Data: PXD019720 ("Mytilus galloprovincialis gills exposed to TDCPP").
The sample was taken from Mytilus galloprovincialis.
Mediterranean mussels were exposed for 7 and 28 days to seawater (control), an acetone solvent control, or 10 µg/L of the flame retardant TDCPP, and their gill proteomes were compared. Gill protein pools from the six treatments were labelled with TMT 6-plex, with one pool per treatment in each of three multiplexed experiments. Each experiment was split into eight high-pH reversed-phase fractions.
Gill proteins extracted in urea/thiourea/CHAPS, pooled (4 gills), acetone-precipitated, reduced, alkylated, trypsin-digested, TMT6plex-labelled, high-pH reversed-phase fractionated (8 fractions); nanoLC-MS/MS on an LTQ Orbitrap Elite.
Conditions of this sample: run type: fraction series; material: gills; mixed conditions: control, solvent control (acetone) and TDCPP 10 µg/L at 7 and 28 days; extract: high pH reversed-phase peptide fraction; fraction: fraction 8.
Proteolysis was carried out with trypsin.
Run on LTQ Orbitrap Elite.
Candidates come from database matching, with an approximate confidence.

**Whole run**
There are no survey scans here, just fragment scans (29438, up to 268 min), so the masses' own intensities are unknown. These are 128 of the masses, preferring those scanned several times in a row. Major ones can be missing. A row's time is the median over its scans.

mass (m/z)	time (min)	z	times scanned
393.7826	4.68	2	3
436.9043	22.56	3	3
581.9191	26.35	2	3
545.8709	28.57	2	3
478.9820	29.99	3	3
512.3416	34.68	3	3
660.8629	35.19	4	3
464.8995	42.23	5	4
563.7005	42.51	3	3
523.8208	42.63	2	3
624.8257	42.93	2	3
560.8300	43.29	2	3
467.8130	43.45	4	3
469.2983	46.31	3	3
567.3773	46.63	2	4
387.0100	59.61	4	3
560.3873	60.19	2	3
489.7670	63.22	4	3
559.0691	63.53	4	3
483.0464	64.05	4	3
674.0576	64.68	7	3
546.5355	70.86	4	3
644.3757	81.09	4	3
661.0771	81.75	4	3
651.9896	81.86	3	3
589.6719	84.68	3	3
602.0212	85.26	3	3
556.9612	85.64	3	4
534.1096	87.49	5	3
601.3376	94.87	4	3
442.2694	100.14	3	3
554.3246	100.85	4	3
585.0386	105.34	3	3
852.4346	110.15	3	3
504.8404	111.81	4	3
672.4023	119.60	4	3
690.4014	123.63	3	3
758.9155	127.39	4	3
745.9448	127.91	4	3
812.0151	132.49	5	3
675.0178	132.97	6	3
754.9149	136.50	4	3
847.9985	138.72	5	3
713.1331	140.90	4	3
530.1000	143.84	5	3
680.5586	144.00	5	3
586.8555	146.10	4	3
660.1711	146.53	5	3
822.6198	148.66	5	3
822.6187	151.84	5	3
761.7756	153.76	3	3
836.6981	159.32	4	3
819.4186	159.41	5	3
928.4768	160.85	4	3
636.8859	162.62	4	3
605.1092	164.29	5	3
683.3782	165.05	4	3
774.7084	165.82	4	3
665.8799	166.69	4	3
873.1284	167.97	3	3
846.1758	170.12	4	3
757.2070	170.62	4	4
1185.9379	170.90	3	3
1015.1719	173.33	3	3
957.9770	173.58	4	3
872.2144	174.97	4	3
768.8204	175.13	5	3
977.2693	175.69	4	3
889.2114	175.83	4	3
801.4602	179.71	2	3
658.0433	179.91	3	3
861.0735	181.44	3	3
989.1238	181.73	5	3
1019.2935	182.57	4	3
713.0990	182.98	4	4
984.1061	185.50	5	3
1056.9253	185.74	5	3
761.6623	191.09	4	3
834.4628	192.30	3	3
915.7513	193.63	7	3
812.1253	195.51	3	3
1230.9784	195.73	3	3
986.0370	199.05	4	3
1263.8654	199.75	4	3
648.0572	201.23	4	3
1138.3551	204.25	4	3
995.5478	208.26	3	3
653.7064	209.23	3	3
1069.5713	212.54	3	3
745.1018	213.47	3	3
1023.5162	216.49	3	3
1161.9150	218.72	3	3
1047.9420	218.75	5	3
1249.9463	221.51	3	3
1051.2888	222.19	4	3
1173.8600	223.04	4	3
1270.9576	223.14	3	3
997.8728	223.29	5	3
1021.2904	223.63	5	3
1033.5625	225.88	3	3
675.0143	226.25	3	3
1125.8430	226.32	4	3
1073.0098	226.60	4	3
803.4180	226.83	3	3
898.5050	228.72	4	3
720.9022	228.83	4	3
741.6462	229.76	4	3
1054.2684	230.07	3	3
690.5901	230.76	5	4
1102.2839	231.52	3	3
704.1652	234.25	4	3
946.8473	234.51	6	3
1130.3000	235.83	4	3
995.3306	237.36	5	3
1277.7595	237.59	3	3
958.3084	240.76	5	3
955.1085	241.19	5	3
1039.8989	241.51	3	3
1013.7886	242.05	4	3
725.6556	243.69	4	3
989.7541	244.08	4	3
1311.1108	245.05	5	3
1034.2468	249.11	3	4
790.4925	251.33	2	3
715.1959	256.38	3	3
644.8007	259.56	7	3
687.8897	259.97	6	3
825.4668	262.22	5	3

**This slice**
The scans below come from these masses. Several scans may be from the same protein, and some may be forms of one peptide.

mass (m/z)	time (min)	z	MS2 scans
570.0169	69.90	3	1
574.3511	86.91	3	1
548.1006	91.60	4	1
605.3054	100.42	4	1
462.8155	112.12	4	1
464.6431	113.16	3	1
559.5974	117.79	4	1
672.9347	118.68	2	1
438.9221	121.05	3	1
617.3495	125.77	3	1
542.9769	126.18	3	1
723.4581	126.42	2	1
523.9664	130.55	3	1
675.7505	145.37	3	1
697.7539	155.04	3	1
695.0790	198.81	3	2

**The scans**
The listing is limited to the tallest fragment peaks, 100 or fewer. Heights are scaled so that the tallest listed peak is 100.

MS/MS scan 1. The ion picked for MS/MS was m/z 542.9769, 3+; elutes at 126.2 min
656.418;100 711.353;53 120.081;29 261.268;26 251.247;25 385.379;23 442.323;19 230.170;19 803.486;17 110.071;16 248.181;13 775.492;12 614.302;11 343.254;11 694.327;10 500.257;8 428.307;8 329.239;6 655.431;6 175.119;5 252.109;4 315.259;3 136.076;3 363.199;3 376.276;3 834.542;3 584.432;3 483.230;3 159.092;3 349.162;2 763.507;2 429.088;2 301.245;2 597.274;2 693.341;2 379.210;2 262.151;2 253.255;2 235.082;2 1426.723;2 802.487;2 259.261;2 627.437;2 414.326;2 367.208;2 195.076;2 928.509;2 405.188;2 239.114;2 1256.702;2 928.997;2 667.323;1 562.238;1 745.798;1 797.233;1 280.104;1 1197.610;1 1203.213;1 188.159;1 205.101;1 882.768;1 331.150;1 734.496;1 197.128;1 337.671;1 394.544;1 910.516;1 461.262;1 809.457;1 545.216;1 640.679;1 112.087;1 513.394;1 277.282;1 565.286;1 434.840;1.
Ranking:
- (tmt)-LVVDFIPNHTSR	confident, 99%
Protein: Solute carrier family 3 (Neutral and basic amino acid transporter), member 1 (MGAL_10B091771, A0A8B6HIA3)
Fragment annotation: 656.42 is b4 | 711.35 is y6 | 120.08 is imm(F) | 442.32 is b2 | 230.17 is intact tag | 803.49 is b5 | 110.07 is imm(H) | 775.49 is a5 | 614.30 is y5 | 343.25 is b1 | 694.33 is y6-NH3 | 500.26 is y4 | 175.12 is y1 | 252.11 is int. NH | 315.26 is a1 | 363.20 is y3 | 483.23 is y4-NH3 | 349.16 is int. PNH | 597.27 is y5-NH3 | 693.34 is y6-H2O | 262.15 is y2 | 414.33 is a2 | 239.11 is int. HT | 112.09 is imm(R-NH3) | 513.39 is a3

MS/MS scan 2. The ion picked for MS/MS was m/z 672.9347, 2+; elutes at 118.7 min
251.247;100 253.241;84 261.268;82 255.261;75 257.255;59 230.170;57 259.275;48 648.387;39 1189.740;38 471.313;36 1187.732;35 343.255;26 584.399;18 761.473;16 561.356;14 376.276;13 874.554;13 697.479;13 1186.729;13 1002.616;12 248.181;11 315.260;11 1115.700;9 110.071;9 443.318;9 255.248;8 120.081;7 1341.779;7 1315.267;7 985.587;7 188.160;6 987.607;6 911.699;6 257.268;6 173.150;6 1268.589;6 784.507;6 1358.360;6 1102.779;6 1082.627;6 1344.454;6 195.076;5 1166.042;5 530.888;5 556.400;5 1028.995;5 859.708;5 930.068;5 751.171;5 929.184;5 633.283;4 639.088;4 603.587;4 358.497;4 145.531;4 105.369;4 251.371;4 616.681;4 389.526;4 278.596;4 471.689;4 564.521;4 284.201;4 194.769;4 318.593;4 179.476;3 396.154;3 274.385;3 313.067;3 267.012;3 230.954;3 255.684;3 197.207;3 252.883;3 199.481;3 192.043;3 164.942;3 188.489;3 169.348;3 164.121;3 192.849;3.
Ranking: unassigned

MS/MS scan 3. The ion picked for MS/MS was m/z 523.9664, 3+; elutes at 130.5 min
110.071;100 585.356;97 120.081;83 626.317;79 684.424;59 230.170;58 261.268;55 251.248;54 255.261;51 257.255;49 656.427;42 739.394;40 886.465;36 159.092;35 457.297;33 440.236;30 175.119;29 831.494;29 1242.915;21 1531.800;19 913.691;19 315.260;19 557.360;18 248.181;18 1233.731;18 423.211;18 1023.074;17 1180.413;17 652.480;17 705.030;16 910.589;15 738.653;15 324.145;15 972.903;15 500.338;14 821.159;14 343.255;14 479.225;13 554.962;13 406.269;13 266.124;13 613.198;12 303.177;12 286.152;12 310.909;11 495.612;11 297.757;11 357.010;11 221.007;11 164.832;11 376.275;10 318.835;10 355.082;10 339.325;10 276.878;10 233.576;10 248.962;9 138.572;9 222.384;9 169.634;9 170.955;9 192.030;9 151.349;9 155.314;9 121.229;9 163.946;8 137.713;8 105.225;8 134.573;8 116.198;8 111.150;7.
Ranking:
- (tmt)-LNAGVFIWHQR	confident, 99%
Protein: Dynein heavy chain, axonemal (MGAL_10B002920, A0A8B6BVQ6)
Fragment annotation: 110.07 is imm(H) | 585.36 is b4 | 120.08 is imm(F) | 626.32 is y4 | 684.42 is b5 | 230.17 is intact tag | 656.43 is a5 | 739.39 is y5 | 886.47 is y6 | 159.09 is imm(W) | 457.30 is b2 | 440.24 is y3 | 175.12 is y1 | 831.49 is b6 | 315.26 is a1 | 557.36 is a4 | 423.21 is y3-NH3 | 324.15 is int. WH | 500.34 is a3 | 343.26 is b1 | 266.12 is int. HQ | 303.18 is y2 | 286.15 is y2-NH3

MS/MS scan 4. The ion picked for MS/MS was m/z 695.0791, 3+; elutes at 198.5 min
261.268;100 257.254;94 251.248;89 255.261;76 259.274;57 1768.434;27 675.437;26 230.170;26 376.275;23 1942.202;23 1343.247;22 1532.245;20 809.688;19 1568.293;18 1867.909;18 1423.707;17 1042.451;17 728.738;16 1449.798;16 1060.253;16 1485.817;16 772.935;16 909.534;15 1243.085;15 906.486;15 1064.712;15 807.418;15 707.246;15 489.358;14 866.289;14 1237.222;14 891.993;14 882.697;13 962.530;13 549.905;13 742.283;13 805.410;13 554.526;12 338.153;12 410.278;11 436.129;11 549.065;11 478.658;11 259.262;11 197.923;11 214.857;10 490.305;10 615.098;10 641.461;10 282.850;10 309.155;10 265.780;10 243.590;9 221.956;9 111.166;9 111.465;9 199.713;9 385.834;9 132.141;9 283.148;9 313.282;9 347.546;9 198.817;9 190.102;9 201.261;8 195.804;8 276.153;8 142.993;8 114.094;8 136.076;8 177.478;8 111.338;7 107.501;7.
Ranking:
- (tmt)-EMK(tmt)DVLSFWLK(tmt)	fairly confident, 90%
Protein: Solute carrier family 3 (Neutral and basic amino acid transporter), member 1 (MGAL_10B091771, A0A8B6HIA3)
Fragment annotation: 675.44 is y3 | 230.17 is intact tag | 376.28 is y1 | 909.53 is y5 | 489.36 is y2 | 962.53 is b4

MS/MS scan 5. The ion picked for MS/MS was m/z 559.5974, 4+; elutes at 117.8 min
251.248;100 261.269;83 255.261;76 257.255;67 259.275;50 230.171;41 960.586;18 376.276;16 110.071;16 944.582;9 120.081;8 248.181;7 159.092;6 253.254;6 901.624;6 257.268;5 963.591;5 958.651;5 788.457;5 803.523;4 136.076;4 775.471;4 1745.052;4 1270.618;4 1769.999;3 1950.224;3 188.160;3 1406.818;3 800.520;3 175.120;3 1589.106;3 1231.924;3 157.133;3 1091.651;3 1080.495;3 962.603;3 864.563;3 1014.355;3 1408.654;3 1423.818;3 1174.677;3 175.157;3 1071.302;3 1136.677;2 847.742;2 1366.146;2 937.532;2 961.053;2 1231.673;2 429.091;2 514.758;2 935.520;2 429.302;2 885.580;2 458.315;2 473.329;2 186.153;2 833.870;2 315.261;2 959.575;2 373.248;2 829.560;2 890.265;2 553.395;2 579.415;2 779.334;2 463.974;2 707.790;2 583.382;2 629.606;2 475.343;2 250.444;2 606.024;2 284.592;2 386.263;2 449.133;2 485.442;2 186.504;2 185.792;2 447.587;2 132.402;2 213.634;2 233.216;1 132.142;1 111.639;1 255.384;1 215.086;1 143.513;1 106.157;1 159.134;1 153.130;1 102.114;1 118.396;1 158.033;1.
Ranking:
- (tmt)-K(tmt)IEDFWGPAK(tmt)K(tmt)	fairly confident, 85%
Protein: Dynein heavy chain, axonemal (MGAL_10B002920, A0A8B6BVQ6)
Fragment annotation: 230.17 is intact tag | 376.28 is y1 | 944.58 is b4 | 120.08 is imm(F) | 159.09 is imm(W) | 901.62 is y4 | 958.65 is y5 | 1406.82 is y8 | 1091.65 is b5 | 829.56 is b3

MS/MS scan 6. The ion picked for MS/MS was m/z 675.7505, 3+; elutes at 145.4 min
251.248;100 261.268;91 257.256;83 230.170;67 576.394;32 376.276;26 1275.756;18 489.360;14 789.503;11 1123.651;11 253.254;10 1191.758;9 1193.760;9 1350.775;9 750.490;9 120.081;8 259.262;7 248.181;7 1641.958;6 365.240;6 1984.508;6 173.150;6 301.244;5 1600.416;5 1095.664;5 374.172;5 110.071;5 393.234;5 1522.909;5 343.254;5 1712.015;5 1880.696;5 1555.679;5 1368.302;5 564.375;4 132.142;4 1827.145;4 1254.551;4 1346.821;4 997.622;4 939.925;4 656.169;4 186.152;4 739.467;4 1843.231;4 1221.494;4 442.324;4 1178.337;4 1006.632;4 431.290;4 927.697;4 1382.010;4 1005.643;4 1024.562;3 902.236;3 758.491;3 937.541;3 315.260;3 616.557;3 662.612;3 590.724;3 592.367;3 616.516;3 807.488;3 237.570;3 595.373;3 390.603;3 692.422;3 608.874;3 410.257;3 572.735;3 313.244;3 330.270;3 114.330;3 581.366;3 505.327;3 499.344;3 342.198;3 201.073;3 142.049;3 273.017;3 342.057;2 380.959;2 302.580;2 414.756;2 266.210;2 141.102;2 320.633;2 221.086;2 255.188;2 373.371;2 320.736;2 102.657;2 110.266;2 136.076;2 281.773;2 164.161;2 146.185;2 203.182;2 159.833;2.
Ranking:
- (tmt)-YK(tmt)PFEINVSLK(tmt)	confident, 99%
Protein: Transglutaminase 1 (MGAL_10B082882, A0A8B6EMR0)
Fragment annotation: 230.17 is intact tag | 576.39 is y3 | 376.28 is y1 | 1275.76 is y9 | 489.36 is y2 | 789.50 is y5 | 1123.65 is b5 | 1350.78 is b7 | 750.49 is b2 | 120.08 is imm(F) | 365.24 is a1 | 1095.66 is a5 | 393.23 is b1 | 136.08 is imm(Y)

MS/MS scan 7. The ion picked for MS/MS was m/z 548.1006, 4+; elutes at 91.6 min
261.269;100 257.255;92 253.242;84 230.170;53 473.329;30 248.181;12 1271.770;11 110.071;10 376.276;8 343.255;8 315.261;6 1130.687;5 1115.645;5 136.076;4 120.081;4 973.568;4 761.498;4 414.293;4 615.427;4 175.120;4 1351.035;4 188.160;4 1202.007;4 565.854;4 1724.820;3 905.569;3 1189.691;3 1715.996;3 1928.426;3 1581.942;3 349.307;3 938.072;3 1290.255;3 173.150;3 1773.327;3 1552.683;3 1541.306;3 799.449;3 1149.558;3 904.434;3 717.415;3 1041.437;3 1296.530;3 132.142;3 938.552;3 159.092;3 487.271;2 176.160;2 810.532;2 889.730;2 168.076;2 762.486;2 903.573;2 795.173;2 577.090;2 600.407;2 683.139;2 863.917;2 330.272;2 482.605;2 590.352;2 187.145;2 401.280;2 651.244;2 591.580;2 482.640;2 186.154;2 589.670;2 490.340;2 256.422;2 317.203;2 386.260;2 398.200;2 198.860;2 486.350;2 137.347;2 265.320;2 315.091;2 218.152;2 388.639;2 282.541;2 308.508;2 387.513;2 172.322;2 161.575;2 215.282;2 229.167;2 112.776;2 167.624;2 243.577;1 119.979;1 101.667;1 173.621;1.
Ranking:
- (tmt)-IAK(tmt)FPDTQK(tmt)PK(tmt)	fairly confident, 90%
Protein: Nucleolin (MGAL_10B047439, A0A8B6EPX2)
Fragment annotation: 230.17 is intact tag | 473.33 is y2 | 1271.77 is y7 | 376.28 is y1 | 343.26 is b1 | 315.26 is a1 | 1130.69 is b6 | 120.08 is imm(F) | 414.29 is b2 | 565.85 is b6++

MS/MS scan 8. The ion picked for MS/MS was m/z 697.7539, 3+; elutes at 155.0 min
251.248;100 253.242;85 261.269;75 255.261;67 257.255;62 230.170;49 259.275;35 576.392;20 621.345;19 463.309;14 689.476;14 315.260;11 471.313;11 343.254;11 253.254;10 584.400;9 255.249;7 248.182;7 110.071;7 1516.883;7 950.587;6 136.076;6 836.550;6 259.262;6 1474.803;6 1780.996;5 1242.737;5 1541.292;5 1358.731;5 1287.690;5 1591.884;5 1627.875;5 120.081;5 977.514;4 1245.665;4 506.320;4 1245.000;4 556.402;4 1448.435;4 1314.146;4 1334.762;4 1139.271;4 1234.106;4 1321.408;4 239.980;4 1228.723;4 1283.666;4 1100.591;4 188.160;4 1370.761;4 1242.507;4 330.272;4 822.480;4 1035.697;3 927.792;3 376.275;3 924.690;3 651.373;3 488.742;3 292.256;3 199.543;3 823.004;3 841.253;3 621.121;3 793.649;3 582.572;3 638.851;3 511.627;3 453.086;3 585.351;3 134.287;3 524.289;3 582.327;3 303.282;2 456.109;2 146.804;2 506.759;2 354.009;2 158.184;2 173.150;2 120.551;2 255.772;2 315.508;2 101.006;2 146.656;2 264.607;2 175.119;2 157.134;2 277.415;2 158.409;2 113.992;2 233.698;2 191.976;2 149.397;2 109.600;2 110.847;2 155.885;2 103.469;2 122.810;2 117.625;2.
Ranking:
- (tmt)-IYDK(tmt)YNFLISK(tmt)	fairly confident, 90%
Protein: Dynein heavy chain, axonemal (MGAL_10B002920, A0A8B6BVQ6)
Fragment annotation: 230.17 is intact tag | 576.39 is y3 | 621.35 is b3 | 463.31 is y2 | 689.48 is y4 | 315.26 is a1 | 343.25 is b1 | 950.59 is y6 | 136.08 is imm(Y) | 836.55 is y5 | 120.08 is imm(F) | 506.32 is b2 | 376.28 is y1

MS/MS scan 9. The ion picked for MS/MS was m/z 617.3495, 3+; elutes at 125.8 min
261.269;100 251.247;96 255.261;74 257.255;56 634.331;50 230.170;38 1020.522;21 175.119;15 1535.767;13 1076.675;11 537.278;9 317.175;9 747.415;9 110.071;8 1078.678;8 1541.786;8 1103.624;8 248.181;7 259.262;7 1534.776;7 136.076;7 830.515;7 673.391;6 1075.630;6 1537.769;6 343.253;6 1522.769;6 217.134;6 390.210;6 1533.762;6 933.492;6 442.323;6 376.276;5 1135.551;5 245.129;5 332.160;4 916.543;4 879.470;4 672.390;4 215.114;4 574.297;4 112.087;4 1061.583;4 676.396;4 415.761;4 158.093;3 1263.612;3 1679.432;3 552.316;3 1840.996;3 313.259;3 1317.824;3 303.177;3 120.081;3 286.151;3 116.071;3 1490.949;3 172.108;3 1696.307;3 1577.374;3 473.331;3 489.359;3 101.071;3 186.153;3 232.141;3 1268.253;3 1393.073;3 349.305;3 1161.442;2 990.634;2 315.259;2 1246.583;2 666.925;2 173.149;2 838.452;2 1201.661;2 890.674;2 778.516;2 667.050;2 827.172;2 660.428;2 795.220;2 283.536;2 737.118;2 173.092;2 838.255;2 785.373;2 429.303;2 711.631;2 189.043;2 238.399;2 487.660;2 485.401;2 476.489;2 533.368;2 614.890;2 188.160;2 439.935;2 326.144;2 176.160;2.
Ranking:
- (tmt)-K(tmt)QDSWLPFSAGR	confident, 99%
Protein: Steroid 21-hydroxylase (MGAL_10B042618, A0A8B6EI42)
Fragment annotation: 634.33 is y6 | 230.17 is intact tag | 1020.52 is y9 | 175.12 is y1 | 537.28 is y5 | 747.42 is y7 | 1103.62 is b5 | 830.52 is b3 | 1075.63 is a5 | 390.21 is y4 | 933.49 is y8 | 1135.55 is y10 | 332.16 is int. PFS | 215.11 is y2-NH3 | 112.09 is imm(R-NH3) | 415.76 is b3++ | 158.09 is y1-NH3 | 1263.61 is y11 | 552.32 is b5++ | 303.18 is y3 | 120.08 is imm(F) | 286.15 is y3-NH3 | 101.07 is imm(Q) | 232.14 is y2 | 1246.58 is y11-NH3

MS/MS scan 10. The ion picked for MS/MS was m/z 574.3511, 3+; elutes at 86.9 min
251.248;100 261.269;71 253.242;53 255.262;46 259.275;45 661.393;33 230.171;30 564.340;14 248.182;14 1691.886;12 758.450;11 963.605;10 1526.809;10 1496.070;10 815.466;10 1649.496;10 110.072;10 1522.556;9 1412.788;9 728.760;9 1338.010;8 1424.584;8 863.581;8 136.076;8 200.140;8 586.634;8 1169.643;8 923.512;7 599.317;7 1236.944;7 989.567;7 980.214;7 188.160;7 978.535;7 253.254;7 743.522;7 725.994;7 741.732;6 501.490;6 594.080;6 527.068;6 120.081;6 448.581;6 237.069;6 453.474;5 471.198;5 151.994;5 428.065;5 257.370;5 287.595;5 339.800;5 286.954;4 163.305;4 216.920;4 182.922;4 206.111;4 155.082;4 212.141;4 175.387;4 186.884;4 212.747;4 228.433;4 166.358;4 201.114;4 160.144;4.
Ranking:
- (tmt)-K(tmt)GVYGPPMGK(tmt)	fairly confident, 90%
Protein: Dynein heavy chain, axonemal (MGAL_10B002920, A0A8B6BVQ6)
Fragment annotation: 661.39 is y4 | 230.17 is intact tag | 564.34 is y3 | 758.45 is y5 | 963.61 is b5 | 815.47 is y6 | 136.08 is imm(Y) | 978.54 is y7 | 743.52 is b3

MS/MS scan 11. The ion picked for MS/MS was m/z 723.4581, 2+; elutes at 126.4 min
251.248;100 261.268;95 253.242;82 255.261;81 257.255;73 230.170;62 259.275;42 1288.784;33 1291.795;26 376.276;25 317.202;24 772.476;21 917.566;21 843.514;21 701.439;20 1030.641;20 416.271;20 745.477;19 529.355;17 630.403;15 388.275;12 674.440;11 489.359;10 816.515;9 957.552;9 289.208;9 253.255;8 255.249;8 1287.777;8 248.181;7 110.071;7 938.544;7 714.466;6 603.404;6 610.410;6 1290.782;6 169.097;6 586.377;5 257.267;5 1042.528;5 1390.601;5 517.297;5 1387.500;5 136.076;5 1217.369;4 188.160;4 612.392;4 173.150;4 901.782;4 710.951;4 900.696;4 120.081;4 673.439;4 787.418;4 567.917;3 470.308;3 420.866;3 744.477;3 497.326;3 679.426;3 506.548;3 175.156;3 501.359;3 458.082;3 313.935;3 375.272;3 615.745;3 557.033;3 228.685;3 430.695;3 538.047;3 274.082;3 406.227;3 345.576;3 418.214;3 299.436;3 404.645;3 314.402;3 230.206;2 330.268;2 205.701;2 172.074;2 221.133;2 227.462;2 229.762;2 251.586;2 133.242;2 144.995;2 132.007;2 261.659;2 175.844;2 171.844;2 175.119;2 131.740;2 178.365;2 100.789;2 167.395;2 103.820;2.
Ranking:
- (tmt)-SVLTAAANLK(tmt)	confident, 99%
Protein: Dynein heavy chain, axonemal (MGAL_10B002920, A0A8B6BVQ6)
Fragment annotation: 230.17 is intact tag | 376.28 is y1 | 317.20 is b1 | 772.48 is b6 | 917.57 is y7 | 843.51 is b7 | 701.44 is b5 | 1030.64 is y8 | 416.27 is b2 | 745.48 is y5 | 529.36 is b3 | 630.40 is b4 | 388.28 is a2 | 674.44 is y4 | 489.36 is y2 | 816.52 is y6 | 957.55 is b8 | 289.21 is a1 | 603.40 is y3 | 586.38 is y3-NH3 | 612.39 is b4-H2O | 744.48 is a6 | 501.36 is a3

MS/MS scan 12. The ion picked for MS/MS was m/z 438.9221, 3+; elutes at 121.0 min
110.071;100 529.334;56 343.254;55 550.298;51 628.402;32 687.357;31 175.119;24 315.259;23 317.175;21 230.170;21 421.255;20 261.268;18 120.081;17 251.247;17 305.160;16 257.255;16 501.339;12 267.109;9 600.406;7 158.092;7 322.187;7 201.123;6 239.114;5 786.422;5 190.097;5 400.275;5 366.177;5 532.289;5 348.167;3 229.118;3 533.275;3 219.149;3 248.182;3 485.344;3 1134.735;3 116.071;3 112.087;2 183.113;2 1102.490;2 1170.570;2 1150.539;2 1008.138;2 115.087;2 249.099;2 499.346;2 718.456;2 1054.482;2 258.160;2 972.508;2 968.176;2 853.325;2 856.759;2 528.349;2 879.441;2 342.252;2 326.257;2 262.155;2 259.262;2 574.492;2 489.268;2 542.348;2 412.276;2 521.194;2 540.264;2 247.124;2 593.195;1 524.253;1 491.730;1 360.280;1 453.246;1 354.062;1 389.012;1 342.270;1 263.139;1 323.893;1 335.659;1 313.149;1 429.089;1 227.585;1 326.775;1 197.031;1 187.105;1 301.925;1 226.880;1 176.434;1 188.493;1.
Ranking:
- (tmt)-LWVHEVFR	confident, 99%
Protein: Dynein heavy chain, axonemal (MGAL_10B002920, A0A8B6BVQ6)
Fragment annotation: 110.07 is imm(H) | 529.33 is b2 | 343.25 is b1 | 550.30 is y4 | 628.40 is b3 | 687.36 is y5 | 175.12 is y1 | 315.26 is a1 | 230.17 is intact tag | 421.26 is y3 | 120.08 is imm(F) | 305.16 is y2-NH3 | 501.34 is a2 | 267.11 is int. HE | 600.41 is a3 | 158.09 is y1-NH3 | 322.19 is y2 | 201.12 is int. EV-CO | 239.11 is int. HE-CO | 786.42 is y6 | 366.18 is int. VHE | 532.29 is y4-H2O | 348.17 is int. VHE-H2O | 229.12 is int. EV | 533.28 is y4-NH3 | 112.09 is imm(R-NH3) | 249.10 is int. HE-H2O | 972.51 is y7

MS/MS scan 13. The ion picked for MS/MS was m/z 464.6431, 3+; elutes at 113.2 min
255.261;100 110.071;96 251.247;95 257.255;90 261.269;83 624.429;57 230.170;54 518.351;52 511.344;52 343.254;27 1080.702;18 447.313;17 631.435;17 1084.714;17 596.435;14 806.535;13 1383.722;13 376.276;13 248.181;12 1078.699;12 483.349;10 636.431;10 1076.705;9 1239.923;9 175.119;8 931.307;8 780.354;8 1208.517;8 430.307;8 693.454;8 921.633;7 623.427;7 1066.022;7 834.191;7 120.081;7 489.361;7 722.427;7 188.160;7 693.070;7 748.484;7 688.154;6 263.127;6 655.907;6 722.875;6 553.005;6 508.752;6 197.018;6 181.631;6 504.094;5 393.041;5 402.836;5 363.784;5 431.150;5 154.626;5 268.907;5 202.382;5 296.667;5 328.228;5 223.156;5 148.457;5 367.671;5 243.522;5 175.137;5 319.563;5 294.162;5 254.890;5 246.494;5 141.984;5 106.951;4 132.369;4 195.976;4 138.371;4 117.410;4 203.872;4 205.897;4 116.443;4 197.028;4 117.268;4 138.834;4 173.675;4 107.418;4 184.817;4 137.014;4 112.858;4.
Ranking:
- (tmt)-LPALHIAAK(tmt)	confident, 99%
Protein: Ankyrin (MGAL_10B052103, A0A8B6H9A3)
Fragment annotation: 110.07 is imm(H) | 624.43 is b4 | 230.17 is intact tag | 518.35 is y3 | 511.34 is b3 | 343.25 is b1 | 447.31 is y2 | 631.44 is y4 | 596.44 is a4 | 376.28 is y1 | 483.35 is a3

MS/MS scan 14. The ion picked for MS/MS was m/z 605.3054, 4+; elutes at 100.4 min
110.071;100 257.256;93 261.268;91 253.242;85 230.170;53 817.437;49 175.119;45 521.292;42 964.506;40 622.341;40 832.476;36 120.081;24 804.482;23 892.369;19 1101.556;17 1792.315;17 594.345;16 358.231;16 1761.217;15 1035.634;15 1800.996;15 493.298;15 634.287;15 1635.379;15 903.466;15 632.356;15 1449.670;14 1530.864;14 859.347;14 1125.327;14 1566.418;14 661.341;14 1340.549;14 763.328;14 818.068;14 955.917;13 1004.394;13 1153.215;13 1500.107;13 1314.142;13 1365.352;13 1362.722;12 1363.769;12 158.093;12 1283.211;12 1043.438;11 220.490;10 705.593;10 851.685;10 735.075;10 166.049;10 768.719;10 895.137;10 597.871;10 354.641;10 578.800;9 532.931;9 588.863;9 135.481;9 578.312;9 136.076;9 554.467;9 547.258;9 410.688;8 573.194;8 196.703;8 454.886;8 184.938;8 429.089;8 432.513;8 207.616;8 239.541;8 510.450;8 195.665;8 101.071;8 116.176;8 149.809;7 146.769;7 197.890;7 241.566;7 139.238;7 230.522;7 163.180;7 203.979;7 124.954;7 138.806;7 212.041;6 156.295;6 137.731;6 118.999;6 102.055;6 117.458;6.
Ranking:
- (tmt)-AGYTPLHTSC(cam)HFGQINMVR	confident, 99%
Protein: Ankyrin (MGAL_10B052103, A0A8B6H9A3)
Fragment annotation: 110.07 is imm(H) | 230.17 is intact tag | 817.44 is y7 | 175.12 is y1 | 521.29 is b3 | 964.51 is y8 | 622.34 is b4 | 832.48 is b6 | 120.08 is imm(F) | 804.48 is a6 | 1101.56 is y9 | 594.35 is a4 | 358.23 is b2 | 493.30 is a3 | 632.36 is y5 | 1449.67 is y12 | 158.09 is y1-NH3 | 136.08 is imm(Y) | 101.07 is imm(Q)
Likely interfering peptide: (tmt)-DSDSEEEIREAFR, 3+, precursor 604.63. Ions: 547.26 is b3 | 634.29 is b4 | 763.33 is b5 | 892.37 is b6

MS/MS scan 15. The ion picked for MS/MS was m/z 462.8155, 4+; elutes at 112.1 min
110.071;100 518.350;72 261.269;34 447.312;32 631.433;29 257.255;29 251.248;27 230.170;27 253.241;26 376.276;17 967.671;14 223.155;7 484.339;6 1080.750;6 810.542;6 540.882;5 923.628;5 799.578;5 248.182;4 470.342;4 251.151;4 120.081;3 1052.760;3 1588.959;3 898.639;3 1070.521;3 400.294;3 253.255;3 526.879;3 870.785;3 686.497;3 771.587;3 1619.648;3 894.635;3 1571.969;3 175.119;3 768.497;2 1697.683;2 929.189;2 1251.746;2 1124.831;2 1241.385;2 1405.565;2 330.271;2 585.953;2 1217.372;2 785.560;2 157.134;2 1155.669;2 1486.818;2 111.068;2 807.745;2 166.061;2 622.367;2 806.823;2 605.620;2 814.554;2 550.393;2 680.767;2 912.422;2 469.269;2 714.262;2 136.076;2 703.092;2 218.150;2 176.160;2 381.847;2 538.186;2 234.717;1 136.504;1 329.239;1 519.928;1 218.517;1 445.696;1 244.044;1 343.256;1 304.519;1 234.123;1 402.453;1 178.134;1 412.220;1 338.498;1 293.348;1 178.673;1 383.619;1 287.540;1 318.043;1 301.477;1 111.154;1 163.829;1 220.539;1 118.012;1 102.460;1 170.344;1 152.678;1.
Relative to scan 13, the neutral mass is about 456.33 Da heavier. Shared peaks include that scan's y1, y2, y3 and y4. Moved by the same mass: scan 13's b1 to 799.58 (b3 here), b3 to 967.67 (b5 here), b4 to 1080.75 (b6 here).
Ranking:
- (tmt)-VK(tmt)LPALHIAAK(tmt)	confident, 99%
Protein: Ankyrin (MGAL_10B052103, A0A8B6H9A3)
Fragment annotation: 110.07 is imm(H) | 518.35 is y3 | 447.31 is y2 | 631.43 is y4 | 230.17 is intact tag | 376.28 is y1 | 967.67 is b5 | 223.16 is int. LH-CO | 484.34 is b5++ | 1080.75 is b6 | 540.88 is b6++ | 799.58 is b3 | 251.15 is int. LH | 1052.76 is a6 | 400.29 is b3++ | 686.50 is b2 | 771.59 is a3 | 768.50 is y5 | 329.24 is b1

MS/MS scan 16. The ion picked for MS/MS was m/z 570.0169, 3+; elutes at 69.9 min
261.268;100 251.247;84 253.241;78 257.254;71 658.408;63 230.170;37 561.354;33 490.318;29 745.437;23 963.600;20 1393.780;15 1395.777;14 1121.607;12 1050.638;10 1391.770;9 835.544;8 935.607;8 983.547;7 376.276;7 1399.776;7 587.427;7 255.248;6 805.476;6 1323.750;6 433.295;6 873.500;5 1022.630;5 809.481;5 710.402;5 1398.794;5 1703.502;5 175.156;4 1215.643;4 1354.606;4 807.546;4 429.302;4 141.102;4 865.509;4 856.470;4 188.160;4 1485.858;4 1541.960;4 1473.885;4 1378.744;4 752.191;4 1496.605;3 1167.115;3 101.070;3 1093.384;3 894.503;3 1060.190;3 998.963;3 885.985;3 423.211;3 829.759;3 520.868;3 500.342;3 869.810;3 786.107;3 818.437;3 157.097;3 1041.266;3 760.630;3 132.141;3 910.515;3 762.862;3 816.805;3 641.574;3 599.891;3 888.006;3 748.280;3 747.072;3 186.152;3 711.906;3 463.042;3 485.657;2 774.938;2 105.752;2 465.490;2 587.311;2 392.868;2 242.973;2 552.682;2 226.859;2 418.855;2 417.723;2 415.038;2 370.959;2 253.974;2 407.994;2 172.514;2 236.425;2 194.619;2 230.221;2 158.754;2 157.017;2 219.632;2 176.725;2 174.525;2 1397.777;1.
Ranking:
- (tmt)-K(tmt)TFQSPAGGK(tmt)	confident, 99%
Protein: Nucleolin (MGAL_10B047439, A0A8B6EPX2)
Fragment annotation: 658.41 is y5 | 230.17 is intact tag | 561.35 is y4 | 490.32 is y3 | 745.44 is y6 | 963.60 is b4 | 1121.61 is y9 | 1050.64 is b5 | 835.54 is b3 | 935.61 is a4 | 376.28 is y1 | 587.43 is b1 | 433.30 is y2 | 873.50 is y7 | 807.55 is a3 | 856.47 is y7-NH3 | 101.07 is imm(Q)

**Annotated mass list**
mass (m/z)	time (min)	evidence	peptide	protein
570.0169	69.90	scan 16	(tmt)-K(tmt)TFQSPAGGK(tmt)	Nucleolin (A0A8B6EPX2)
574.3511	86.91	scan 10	(tmt)-K(tmt)GVYGPPMGK(tmt)	Dynein heavy chain, axonemal (A0A8B6BVQ6)
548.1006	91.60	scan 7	(tmt)-IAK(tmt)FPDTQK(tmt)PK(tmt)	Nucleolin (A0A8B6EPX2)
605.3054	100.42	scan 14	(tmt)-AGYTPLHTSC(cam)HFGQINMVR	Ankyrin (A0A8B6H9A3)
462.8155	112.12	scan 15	(tmt)-VK(tmt)LPALHIAAK(tmt)	Ankyrin (A0A8B6H9A3)
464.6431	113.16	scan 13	(tmt)-LPALHIAAK(tmt)	Ankyrin (A0A8B6H9A3)
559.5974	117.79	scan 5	(tmt)-K(tmt)IEDFWGPAK(tmt)K(tmt)	Dynein heavy chain, axonemal (A0A8B6BVQ6)
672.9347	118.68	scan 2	unlabelled	-
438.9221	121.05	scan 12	(tmt)-LWVHEVFR	Dynein heavy chain, axonemal (A0A8B6BVQ6)
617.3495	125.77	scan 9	(tmt)-K(tmt)QDSWLPFSAGR	Steroid 21-hydroxylase (A0A8B6EI42)
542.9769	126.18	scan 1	(tmt)-LVVDFIPNHTSR	Solute carrier family 3 (Neutral and basic amino acid transporter), member 1 (A0A8B6HIA3)
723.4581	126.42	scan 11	(tmt)-SVLTAAANLK(tmt)	Dynein heavy chain, axonemal (A0A8B6BVQ6)
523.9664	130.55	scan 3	(tmt)-LNAGVFIWHQR	Dynein heavy chain, axonemal (A0A8B6BVQ6)
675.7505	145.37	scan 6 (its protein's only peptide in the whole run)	(tmt)-YK(tmt)PFEINVSLK(tmt)	Transglutaminase 1 (A0A8B6EMR0) (rests on one peptide)
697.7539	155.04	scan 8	(tmt)-IYDK(tmt)YNFLISK(tmt)	Dynein heavy chain, axonemal (A0A8B6BVQ6)
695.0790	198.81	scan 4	(tmt)-EMK(tmt)DVLSFWLK(tmt)	Solute carrier family 3 (Neutral and basic amino acid transporter), member 1 (A0A8B6HIA3)

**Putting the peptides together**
- Scans 1 and 4: 2 peptides of Solute carrier family 3 (Neutral and basic amino acid transporter), member 1 (MGAL_10B091771, A0A8B6HIA3). These scans cover residues 213-224 and 298-308 of its 659 residues.
- Scans 3, 5, 8, 10, 11 and 12: 6 peptides of Dynein heavy chain, axonemal (MGAL_10B002920, A0A8B6BVQ6). These scans cover residues 482-492, 641-651, 1498-1507, 2019-2028, 2197-2204 and 2722-2732 of its 3340 residues.
- Scans 7 and 16: 2 peptides of Nucleolin (MGAL_10B047439, A0A8B6EPX2). These scans cover residues 402-411 and 451-461 of its 569 residues.
- Scans 13, 14 and 15: 3 peptides of Ankyrin (MGAL_10B052103, A0A8B6H9A3). These scans cover residues 156-166 and 685-703 of its 1193 residues.